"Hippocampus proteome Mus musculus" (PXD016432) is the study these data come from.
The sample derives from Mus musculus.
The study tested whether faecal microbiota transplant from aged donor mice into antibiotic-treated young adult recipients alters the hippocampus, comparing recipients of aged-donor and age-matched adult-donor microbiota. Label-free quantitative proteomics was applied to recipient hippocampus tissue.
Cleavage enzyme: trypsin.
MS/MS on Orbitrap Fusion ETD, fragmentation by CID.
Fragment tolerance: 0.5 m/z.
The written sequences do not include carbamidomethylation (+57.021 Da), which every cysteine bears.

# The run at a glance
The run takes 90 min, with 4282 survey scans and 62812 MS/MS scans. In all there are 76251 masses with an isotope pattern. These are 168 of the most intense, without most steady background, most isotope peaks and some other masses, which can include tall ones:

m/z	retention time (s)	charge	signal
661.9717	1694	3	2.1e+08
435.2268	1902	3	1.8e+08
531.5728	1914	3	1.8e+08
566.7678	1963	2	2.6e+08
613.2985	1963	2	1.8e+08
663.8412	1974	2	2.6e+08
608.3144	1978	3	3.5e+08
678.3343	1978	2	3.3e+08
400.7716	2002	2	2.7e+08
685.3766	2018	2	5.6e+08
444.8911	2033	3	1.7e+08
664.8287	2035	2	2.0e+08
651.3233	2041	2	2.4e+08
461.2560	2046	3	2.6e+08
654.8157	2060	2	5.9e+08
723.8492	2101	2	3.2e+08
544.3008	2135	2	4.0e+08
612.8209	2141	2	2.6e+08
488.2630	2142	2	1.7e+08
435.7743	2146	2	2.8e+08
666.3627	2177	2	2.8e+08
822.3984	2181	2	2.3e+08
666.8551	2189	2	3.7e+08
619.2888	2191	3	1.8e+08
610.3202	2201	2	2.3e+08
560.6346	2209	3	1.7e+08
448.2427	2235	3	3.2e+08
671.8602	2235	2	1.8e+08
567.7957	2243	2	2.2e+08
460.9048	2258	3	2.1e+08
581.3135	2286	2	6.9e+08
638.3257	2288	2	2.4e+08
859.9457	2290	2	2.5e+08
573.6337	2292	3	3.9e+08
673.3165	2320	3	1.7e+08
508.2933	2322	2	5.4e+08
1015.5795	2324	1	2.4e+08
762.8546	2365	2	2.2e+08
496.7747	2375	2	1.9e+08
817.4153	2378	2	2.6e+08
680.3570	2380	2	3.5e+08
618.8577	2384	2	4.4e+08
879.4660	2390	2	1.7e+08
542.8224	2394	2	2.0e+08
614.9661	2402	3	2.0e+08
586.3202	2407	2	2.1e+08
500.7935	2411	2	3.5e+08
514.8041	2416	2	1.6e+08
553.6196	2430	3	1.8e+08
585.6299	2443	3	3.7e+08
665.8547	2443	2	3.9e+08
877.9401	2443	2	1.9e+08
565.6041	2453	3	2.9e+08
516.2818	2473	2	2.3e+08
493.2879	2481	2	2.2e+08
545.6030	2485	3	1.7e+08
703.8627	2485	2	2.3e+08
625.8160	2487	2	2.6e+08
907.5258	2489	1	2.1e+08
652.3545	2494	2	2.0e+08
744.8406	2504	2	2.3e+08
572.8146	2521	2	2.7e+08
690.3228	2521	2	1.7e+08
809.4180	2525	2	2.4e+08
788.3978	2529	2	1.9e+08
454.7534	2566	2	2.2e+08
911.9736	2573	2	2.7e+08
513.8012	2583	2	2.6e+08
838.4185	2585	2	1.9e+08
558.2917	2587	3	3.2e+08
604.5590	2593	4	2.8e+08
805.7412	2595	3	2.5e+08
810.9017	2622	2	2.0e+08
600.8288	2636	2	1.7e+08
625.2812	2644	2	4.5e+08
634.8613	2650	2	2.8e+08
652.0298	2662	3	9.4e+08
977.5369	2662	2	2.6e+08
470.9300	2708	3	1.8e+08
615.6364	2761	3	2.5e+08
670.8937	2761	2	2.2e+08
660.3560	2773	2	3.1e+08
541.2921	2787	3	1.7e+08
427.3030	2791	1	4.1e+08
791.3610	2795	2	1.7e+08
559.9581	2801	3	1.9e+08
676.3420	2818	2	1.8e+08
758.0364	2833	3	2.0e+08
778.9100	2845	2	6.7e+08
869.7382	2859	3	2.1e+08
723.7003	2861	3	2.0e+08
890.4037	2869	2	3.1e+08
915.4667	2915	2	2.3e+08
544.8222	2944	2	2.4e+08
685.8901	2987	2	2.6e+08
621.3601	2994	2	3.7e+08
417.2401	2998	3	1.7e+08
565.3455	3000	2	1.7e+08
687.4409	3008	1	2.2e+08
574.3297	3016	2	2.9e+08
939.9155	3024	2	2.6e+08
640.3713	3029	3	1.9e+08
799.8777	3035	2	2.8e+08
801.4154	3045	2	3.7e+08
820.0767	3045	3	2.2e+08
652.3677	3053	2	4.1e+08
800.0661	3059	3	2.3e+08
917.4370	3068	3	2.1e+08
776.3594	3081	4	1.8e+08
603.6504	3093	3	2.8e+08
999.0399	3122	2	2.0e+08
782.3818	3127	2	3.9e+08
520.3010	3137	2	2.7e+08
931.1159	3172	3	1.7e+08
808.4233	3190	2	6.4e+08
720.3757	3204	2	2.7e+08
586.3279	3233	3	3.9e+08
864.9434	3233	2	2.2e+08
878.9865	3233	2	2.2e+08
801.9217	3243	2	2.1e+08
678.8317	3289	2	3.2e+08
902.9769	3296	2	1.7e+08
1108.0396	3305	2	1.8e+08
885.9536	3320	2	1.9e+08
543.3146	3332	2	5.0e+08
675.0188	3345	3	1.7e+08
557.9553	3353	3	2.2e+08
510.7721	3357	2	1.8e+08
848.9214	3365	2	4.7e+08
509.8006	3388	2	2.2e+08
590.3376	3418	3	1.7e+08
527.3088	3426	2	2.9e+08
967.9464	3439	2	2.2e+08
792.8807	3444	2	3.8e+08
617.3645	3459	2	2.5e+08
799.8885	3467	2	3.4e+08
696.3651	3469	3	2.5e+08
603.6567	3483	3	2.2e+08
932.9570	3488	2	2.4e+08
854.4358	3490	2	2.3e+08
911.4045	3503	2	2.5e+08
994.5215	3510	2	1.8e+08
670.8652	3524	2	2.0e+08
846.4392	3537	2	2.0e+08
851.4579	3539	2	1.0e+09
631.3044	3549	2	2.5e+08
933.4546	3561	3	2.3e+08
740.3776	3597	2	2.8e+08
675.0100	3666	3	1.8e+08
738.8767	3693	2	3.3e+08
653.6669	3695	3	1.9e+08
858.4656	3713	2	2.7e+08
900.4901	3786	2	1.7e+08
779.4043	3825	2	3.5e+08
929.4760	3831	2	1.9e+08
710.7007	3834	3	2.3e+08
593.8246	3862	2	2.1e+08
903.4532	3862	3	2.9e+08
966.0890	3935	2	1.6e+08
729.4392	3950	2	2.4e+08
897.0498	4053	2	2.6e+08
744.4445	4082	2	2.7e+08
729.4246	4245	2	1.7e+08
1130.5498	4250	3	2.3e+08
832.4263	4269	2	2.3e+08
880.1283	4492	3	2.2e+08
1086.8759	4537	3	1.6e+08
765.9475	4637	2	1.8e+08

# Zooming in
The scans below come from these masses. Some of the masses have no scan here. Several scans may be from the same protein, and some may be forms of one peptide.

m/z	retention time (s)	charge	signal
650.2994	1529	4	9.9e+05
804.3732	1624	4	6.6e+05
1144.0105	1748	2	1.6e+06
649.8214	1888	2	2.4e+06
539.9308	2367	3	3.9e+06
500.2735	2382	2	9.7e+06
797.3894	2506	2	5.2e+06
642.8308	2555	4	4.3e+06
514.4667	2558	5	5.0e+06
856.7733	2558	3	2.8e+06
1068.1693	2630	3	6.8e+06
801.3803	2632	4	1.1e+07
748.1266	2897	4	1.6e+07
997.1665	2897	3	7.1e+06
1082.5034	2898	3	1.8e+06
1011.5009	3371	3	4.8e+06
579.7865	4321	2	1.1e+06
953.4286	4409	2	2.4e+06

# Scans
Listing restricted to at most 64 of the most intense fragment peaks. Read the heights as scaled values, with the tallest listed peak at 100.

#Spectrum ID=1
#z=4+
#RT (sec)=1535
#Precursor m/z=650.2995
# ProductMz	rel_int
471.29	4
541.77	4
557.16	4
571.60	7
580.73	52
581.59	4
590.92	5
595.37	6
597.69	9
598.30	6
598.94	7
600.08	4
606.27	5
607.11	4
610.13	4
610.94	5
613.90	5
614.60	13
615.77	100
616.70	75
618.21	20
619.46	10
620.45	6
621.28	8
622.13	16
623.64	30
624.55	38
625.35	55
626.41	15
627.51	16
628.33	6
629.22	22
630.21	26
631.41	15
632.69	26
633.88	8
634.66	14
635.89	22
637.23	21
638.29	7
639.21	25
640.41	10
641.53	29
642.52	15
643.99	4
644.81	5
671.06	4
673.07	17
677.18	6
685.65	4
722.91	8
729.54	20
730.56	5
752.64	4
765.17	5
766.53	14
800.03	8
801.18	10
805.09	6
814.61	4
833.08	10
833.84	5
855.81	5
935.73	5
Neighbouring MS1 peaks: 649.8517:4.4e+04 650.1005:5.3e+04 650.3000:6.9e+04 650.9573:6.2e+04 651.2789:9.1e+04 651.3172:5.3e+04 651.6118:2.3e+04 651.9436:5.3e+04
First choice: DSVMHQKDEALDEENKPGGQQDK
Conf.: almost certain, 99%
Next best: -
Marked peaks: 615.77 y11^2 | 673.07 y12^2 | 722.91 y19^3 | 729.54 y13^2 or y7 | 766.53 y20^3

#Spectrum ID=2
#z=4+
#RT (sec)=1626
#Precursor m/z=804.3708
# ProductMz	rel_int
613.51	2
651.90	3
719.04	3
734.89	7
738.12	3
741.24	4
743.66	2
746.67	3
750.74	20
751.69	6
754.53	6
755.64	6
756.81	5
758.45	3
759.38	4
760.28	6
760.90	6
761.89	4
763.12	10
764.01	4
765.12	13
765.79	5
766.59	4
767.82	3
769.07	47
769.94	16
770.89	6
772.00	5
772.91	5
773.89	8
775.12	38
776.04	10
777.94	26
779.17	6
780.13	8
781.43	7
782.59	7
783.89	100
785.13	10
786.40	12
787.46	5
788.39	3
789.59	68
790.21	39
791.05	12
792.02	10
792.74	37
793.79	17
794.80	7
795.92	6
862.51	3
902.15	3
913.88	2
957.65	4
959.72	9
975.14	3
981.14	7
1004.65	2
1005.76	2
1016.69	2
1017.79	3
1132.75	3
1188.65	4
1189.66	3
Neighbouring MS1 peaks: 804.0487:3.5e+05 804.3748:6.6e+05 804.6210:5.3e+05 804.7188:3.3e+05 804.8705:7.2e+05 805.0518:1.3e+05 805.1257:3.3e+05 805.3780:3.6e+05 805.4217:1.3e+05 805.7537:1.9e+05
First choice: [Carbamyl]-DSVMHQKDEALDEENKPGGQQDKTSEQK
Conf.: less likely, 30%
Next best: -
Marked peaks: 741.24 b6 | 959.72 y17^2

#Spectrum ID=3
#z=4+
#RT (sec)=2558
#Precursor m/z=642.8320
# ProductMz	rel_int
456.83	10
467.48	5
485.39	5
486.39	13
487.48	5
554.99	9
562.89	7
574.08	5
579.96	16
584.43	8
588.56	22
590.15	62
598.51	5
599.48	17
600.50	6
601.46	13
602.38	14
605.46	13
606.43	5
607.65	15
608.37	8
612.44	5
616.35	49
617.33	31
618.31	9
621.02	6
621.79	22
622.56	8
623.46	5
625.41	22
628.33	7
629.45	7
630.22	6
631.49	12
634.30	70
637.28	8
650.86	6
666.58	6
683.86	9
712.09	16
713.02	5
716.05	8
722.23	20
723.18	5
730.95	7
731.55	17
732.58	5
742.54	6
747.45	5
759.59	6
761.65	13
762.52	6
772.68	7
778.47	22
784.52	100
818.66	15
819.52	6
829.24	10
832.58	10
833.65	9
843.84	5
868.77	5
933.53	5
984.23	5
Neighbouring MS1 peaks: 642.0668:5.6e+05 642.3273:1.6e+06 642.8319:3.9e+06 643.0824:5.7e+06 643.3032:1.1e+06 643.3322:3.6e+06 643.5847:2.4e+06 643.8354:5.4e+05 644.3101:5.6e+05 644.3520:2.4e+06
First choice: AFWDVHRPVPGCVNTTEVDIKK
Conf.: almost certain, 99%
Next best: -
Marked peaks: 456.83 b7^2 | 485.39 y4-18 | 486.39 y4-17 | 487.48 y4-17+i | 554.99 b9^2 | 579.96 b15^3 | 584.43 y5-18 | 602.38 y5 | 712.09 b12^2 | 730.95 y13^2 | 731.55 y6 | 732.58 y6+i | 761.65 b13^2 | 784.52 y20^3 | 818.66 b14^2 | 829.24 y15^2 | 832.58 y7 | 933.53 y8 | 984.23 b17^2

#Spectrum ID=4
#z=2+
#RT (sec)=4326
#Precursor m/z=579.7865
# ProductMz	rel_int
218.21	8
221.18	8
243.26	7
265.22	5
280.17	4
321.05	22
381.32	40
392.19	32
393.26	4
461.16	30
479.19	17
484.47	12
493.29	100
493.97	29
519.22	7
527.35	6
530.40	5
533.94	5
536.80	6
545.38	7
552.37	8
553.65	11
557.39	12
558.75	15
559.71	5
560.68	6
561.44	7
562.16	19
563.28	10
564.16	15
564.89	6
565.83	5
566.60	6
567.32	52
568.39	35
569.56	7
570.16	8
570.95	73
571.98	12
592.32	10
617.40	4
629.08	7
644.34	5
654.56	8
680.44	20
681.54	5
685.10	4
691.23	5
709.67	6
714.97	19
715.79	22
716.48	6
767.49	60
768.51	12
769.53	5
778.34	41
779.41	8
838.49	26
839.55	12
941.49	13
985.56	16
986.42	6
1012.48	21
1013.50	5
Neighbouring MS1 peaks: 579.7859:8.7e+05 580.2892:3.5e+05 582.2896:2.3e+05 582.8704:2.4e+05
First choice: [Acetyl]-MFASIWYAK
Conf.: almost certain, 99%
Next best: -
Marked peaks: 218.21 y2 | 321.05 b2 | 381.32 y3 | 392.19 b3 | 393.26 b3+i | 461.16 b4-18 | 479.19 b4 | 484.47 y8-18^2 | 493.29 y8^2 | 567.32 y4 | 570.95 precursor-18^2 | 592.32 b5 | 680.44 y5 | 681.54 y5+i | 767.49 y6 | 768.51 y6+i | 778.34 b6 | 779.41 b6+i | 838.49 y7 | 839.55 y7+i | 941.49 b7 | 985.56 y8 | 986.42 y8+i | 1012.48 b8 | 1013.50 b8+i

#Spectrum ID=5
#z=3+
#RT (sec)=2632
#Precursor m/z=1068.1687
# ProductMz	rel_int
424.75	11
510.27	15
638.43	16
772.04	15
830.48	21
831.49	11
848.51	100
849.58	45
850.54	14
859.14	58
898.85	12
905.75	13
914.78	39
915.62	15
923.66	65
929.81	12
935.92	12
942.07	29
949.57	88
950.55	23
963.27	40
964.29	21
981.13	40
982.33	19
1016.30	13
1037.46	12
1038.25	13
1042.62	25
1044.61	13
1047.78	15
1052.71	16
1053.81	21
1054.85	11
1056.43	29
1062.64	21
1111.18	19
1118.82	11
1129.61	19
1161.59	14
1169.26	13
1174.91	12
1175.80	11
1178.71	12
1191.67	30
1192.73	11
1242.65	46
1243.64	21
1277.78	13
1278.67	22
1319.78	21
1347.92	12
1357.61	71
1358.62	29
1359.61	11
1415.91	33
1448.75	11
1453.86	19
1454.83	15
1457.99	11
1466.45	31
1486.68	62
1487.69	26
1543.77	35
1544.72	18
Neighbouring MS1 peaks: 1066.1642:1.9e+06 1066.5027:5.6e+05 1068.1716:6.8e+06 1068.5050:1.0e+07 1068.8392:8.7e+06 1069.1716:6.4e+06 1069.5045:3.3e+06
First choice: YSEERESTFLDEGPNEQEITPLQHTPR
Conf.: almost certain, 99%
Next best: -
Marked peaks: 424.75 y7^2 | 510.27 y4 | 638.43 y5 | 830.48 y14^2 or y7-18 | 848.51 y7 | 849.58 y7+i | 859.14 y15^2 | 923.66 y16^2 | 949.57 y8 | 950.55 y8+i | 981.13 y17^2 | 1037.46 y18^2 | 1044.61 y9-18 | 1062.64 y9 | 1111.18 y19^2 | 1129.61 b9 | 1161.59 y20^2 | 1169.26 b20-18^2 | 1191.67 y10 | 1192.73 y10+i | 1242.65 b10 | 1243.64 b10+i | 1319.78 y11 | 1347.92 y23^2 | 1357.61 b11 | 1358.62 b11+i | 1415.91 b24^2 | 1448.75 y12 | 1466.45 b25^2 | 1486.68 b12 | 1487.69 b12+i | 1543.77 b13 | 1544.72 b13+i

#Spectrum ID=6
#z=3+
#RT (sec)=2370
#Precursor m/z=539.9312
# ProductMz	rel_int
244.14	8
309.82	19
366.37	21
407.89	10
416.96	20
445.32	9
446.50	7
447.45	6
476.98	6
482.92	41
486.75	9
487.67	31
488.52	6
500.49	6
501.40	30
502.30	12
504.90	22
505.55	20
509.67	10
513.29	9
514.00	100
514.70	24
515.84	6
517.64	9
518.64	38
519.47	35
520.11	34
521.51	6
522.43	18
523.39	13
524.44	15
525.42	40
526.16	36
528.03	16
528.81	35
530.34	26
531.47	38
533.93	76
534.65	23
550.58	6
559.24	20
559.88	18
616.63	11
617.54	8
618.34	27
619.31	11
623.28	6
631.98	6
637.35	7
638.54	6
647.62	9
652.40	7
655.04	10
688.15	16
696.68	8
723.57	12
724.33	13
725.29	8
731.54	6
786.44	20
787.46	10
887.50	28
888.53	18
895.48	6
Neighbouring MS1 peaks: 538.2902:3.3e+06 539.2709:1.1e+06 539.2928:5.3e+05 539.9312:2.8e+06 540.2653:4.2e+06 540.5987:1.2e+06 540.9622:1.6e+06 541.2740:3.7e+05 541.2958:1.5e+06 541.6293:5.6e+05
First choice: [Carbamyl]-EHNGHITGIDWAPK
Conf.: more likely than not, 75%
Next best: -
Marked peaks: 244.14 y2 | 309.82 b5^2 | 366.37 b6^2 | 407.89 b7-18^2 | 416.96 b7^2 | 445.32 b8^2 | 482.92 y13^3 | 501.40 y4 | 502.30 y4+i | 533.93 precursor-18^3 | 559.24 b10^2 | 618.34 b5 | 619.31 b5+i | 652.40 b11^2 | 655.04 y12^2 | 688.15 b12^2 | 723.57 y13^2 | 731.54 b6 | 786.44 y7 | 787.46 y7+i | 887.50 y8 | 888.53 y8+i

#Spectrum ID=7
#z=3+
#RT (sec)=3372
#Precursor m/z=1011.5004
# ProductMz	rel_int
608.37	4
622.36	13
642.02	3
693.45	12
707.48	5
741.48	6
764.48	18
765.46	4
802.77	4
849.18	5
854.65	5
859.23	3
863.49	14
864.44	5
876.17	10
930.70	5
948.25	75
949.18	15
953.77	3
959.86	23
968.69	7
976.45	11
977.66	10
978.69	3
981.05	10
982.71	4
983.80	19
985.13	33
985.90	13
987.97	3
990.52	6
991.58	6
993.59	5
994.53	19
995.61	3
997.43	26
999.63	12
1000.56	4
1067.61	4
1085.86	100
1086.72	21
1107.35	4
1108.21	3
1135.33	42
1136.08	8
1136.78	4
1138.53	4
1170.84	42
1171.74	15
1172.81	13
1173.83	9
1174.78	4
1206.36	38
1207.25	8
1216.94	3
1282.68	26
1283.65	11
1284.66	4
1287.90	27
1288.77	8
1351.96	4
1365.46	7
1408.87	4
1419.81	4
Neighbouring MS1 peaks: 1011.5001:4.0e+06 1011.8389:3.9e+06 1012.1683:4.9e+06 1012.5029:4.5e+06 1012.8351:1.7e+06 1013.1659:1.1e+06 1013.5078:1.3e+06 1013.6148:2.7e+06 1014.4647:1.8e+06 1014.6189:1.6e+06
First choice: [Carbamyl]-LSSQYAAVFGAPGHALHPGEPALGEVEER
Conf.: about even, 40%
Next best: -
Marked peaks: 622.36 b5 | 642.02 y12^2 | 693.45 b6 | 764.48 b7 | 765.46 b7+i | 863.49 b8 | 864.44 b8+i | 876.17 b17^2 | 948.25 y18^2 | 959.86 y28^3 | 983.80 y19^2 | 993.59 b9-17 | 999.63 y9 | 1000.56 y9+i | 1067.61 b10 | 1085.86 y21^2 | 1135.33 y22^2 | 1138.53 b11 | 1170.84 y23^2 | 1206.36 y24^2 | 1282.68 y12 | 1283.65 y12+i | 1287.90 y25^2 | 1351.96 y26^2 | 1365.46 b27^2 | 1419.81 y13

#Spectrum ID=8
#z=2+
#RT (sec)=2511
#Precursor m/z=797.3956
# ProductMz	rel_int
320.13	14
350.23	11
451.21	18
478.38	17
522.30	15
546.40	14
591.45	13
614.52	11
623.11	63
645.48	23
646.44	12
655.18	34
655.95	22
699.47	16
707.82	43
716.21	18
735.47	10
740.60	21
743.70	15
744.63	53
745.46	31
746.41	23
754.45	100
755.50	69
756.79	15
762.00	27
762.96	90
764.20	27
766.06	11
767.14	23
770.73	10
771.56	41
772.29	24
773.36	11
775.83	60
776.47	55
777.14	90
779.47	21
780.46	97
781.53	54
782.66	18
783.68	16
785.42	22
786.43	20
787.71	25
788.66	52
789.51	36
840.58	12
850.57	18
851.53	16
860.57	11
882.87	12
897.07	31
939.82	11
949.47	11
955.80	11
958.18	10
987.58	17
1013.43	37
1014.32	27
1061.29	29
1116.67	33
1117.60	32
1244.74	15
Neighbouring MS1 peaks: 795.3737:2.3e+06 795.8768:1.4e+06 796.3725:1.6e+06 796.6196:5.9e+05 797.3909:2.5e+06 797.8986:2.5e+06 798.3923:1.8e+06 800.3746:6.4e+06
First choice: YWKEQDVVQGWR
Conf.: almost certain, 99%
Next best: -
Marked peaks: 350.23 b2 | 478.38 b3 | 546.40 y4 | 623.11 y10^2 | 645.48 y5 | 646.44 y5+i | 716.21 y11^2 | 735.47 b5 | 744.63 y6 | 745.46 y6+i | 788.66 precursor-18^2 | 850.57 b6 | 949.47 b7 | 987.58 y8 | 1116.67 y9 | 1244.74 y10

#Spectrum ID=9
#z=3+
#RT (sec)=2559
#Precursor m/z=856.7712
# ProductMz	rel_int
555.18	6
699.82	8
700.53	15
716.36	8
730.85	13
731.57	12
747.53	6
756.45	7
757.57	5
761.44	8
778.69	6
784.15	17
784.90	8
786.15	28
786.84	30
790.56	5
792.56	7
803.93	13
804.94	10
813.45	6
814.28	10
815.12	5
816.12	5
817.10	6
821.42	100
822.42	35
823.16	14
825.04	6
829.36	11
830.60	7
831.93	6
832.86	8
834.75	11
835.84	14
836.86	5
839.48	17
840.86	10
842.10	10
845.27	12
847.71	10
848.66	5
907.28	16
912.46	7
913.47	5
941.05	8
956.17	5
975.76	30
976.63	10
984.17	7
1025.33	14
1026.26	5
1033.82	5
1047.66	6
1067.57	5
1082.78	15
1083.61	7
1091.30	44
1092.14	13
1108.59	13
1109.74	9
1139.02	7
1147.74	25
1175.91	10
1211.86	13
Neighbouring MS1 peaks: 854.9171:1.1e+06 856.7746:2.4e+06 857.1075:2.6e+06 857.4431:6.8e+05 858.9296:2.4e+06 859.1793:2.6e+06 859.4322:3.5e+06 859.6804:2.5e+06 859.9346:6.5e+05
The same neutral mass as scan 3, in a different charge state and at about the same time. Shared peaks include scan 3's b13^2, b17^2, y6, y13^2 and y15^2.
First choice: AFWDVHRPVPGCVNTTEVDIKK
Conf.: almost certain, 99%
Next best: -
Marked peaks: 730.85 y13^2 | 731.57 y6 | 756.45 b6 | 761.44 b13^2 | 829.36 y15^2 | 907.28 y16^2 | 912.46 b7 | 913.47 b7+i | 975.76 y17^2 | 984.17 b17^2 | 1025.33 y18^2 | 1047.66 y9 | 1082.78 y19^2 | 1091.30 b19^2 | 1108.59 b9 | 1109.74 b9+i | 1147.74 b20^2 | 1175.91 y20^2 | 1211.86 b21^2

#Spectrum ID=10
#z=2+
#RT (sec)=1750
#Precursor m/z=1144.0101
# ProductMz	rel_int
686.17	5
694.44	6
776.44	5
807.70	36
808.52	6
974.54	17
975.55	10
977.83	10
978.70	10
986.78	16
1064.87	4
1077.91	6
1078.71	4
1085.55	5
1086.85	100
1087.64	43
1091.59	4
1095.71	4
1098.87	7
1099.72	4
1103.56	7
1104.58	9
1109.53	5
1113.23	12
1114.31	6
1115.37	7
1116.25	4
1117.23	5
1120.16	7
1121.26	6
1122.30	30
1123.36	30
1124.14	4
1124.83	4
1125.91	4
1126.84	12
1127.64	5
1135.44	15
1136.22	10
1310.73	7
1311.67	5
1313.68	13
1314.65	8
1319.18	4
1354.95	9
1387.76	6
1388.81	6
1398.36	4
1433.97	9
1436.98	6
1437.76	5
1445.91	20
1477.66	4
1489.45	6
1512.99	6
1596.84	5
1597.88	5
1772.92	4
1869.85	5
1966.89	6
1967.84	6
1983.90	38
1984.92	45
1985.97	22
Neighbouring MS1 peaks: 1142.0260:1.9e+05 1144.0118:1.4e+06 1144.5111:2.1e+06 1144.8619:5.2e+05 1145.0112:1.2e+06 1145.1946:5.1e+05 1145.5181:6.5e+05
First choice: DAEQTEPEQREPTPYPDER
Conf.: highly likely, 90%
Next best: -
Marked peaks: 694.44 y11^2 | 776.44 y6 | 807.70 y13^2 | 974.54 y8 | 975.55 y8+i | 986.78 y16^2 | 1085.55 y9-18 | 1086.85 y18^2 | 1103.56 y9 | 1313.68 b11 | 1314.65 b11+i | 1387.76 y11 | 1596.84 y13-17 | 1597.88 y13-17+i | 1966.89 b17-17 | 1967.84 b17-17+i | 1983.90 b17 | 1984.92 b17+i

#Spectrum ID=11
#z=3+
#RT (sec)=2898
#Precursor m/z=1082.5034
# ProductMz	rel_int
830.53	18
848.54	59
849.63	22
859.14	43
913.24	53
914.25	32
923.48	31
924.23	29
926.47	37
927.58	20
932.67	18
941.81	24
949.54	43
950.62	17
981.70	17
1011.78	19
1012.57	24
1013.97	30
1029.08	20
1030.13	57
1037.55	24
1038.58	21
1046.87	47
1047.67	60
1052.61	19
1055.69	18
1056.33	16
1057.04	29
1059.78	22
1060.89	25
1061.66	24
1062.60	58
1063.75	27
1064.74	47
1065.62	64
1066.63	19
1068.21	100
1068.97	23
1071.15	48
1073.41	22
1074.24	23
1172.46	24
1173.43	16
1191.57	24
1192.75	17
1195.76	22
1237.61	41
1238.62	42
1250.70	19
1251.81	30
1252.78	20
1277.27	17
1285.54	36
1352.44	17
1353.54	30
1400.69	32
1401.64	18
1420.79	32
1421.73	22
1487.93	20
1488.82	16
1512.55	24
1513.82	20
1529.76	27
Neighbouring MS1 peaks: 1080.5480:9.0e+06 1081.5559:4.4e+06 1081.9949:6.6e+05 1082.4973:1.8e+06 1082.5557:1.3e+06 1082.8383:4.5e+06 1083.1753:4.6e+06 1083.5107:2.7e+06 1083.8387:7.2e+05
First choice: no peptide assigned

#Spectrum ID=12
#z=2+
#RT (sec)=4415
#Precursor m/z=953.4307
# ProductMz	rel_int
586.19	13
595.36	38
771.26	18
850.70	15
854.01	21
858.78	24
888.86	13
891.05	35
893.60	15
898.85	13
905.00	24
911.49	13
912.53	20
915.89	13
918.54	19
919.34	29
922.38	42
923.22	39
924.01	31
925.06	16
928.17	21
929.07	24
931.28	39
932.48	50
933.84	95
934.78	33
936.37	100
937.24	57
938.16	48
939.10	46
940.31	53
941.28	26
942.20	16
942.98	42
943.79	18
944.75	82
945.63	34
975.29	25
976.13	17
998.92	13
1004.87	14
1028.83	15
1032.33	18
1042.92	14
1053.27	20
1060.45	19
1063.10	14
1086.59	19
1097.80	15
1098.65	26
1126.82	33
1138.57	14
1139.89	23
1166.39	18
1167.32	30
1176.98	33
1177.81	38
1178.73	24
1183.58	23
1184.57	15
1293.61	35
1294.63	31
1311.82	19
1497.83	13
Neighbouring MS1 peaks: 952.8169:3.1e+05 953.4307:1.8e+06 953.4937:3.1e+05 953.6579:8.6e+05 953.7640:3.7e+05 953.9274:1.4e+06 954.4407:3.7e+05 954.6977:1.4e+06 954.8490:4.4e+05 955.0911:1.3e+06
First choice: [Carbamyl]-FCTTGIDGAMTIWDFK
Conf.: about even, 40%
Next best: -
Marked peaks: 595.36 y4 | 940.31 y7 | 941.28 y7+i | 944.75 precursor-18^2 | 1183.58 y10 | 1184.57 y10+i | 1293.61 b12-18 | 1294.63 b12-18+i | 1497.83 b13

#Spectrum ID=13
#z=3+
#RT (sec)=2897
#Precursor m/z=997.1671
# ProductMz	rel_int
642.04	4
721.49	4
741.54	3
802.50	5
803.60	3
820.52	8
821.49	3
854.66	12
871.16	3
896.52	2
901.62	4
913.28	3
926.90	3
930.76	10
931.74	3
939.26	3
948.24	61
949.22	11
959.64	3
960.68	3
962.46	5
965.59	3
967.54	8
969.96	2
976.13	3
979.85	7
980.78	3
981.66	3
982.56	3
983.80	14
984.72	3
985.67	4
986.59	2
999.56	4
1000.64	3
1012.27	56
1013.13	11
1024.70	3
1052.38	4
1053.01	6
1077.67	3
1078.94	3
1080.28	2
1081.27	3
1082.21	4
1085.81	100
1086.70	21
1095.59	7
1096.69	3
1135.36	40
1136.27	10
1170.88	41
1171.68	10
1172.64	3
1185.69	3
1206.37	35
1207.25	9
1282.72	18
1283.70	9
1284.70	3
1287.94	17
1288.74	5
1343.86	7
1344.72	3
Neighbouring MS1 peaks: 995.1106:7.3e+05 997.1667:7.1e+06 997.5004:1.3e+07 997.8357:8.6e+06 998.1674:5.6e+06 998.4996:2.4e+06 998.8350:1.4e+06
First choice: LSSQYAAVFGAPGHALHPGEPALGEVEER
Conf.: almost certain, 99%
Next best: -
Marked peaks: 721.49 b7 | 820.52 b8 | 821.49 b8+i | 854.66 b17^2 | 871.16 y16^2 | 930.76 y27^3 | 948.24 y18^2 | 967.54 b9 | 983.80 y19^2 | 999.56 y9 | 1000.64 y9+i | 1012.27 y20^2 | 1024.70 b10 | 1085.81 y21^2 | 1095.59 b11 | 1096.69 b11+i | 1135.36 y22^2 | 1170.88 y23^2 | 1185.69 y11 | 1206.37 y24^2 | 1282.72 y12 | 1283.70 y12+i | 1287.94 y25^2

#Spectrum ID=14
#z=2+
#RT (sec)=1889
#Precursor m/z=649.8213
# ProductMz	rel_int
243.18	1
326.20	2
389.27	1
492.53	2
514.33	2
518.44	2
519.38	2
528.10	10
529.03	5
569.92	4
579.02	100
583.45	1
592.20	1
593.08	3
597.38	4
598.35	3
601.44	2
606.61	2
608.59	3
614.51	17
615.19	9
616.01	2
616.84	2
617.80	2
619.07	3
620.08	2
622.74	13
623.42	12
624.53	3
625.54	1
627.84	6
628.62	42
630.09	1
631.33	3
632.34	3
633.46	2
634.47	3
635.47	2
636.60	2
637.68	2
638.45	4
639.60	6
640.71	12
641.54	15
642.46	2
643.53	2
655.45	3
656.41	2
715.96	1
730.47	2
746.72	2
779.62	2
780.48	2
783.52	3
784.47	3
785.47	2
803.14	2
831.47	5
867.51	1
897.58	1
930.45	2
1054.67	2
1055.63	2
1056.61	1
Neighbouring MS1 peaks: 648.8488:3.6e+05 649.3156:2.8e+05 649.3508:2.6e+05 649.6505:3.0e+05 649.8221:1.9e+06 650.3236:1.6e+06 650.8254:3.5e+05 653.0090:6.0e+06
First choice: [Carbamyl]-VPEVTESHTTR
Conf.: highly likely, 85%
Next best: -
Marked peaks: 514.33 y4 | 579.02 y10^2 | 601.44 y5 | 640.71 precursor-18^2 | 831.47 y7

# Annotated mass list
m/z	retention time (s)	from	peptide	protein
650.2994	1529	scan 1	DSVMHQKDEALDEENKPGGQQDK	Map1a
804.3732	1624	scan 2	[Carbamyl]-DSVMHQKDEALDEENKPGGQQDKTSEQK (only a guess)	Map1a, if the peptide is right
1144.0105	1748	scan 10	DAEQTEPEQREPTPYPDER	Map1a
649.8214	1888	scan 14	[Carbamyl]-VPEVTESHTTR	Map1a
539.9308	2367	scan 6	[Carbamyl]-EHNGHITGIDWAPK (uncertain)	Arpc1a, if the peptide is right
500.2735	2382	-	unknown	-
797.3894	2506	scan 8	YWKEQDVVQGWR	Map1a
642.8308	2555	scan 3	AFWDVHRPVPGCVNTTEVDIKK	Rgs7
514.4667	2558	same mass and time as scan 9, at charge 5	AFWDVHRPVPGCVNTTEVDIKK	Rgs7
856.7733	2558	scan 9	AFWDVHRPVPGCVNTTEVDIKK	Rgs7
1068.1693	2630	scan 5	YSEERESTFLDEGPNEQEITPLQHTPR	Map1a
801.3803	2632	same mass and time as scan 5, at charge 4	YSEERESTFLDEGPNEQEITPLQHTPR	Map1a
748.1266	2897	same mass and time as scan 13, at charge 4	LSSQYAAVFGAPGHALHPGEPALGEVEER	Map1a
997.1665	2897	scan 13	LSSQYAAVFGAPGHALHPGEPALGEVEER	Map1a
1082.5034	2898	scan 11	unknown	-
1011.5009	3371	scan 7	[Carbamyl]-LSSQYAAVFGAPGHALHPGEPALGEVEER (only a guess)	Map1a, if the peptide is right
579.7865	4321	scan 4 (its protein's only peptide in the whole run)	[Acetyl]-MFASIWYAK	Dlg2 (rests on one peptide)
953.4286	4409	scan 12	[Carbamyl]-FCTTGIDGAMTIWDFK (only a guess)	Arpc1a, if the peptide is right

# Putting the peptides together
- Scans 1, 5, 8, 10, 13 and 14: 6 peptides of Microtubule-associated protein 1A (Map1a, Q9QYR6). These scans cover residues 950-978, 1369-1391, 1620-1631, 1693-1719 and 1905-1934 of its 2776 residues. Scans 2 and 7 may belong here too.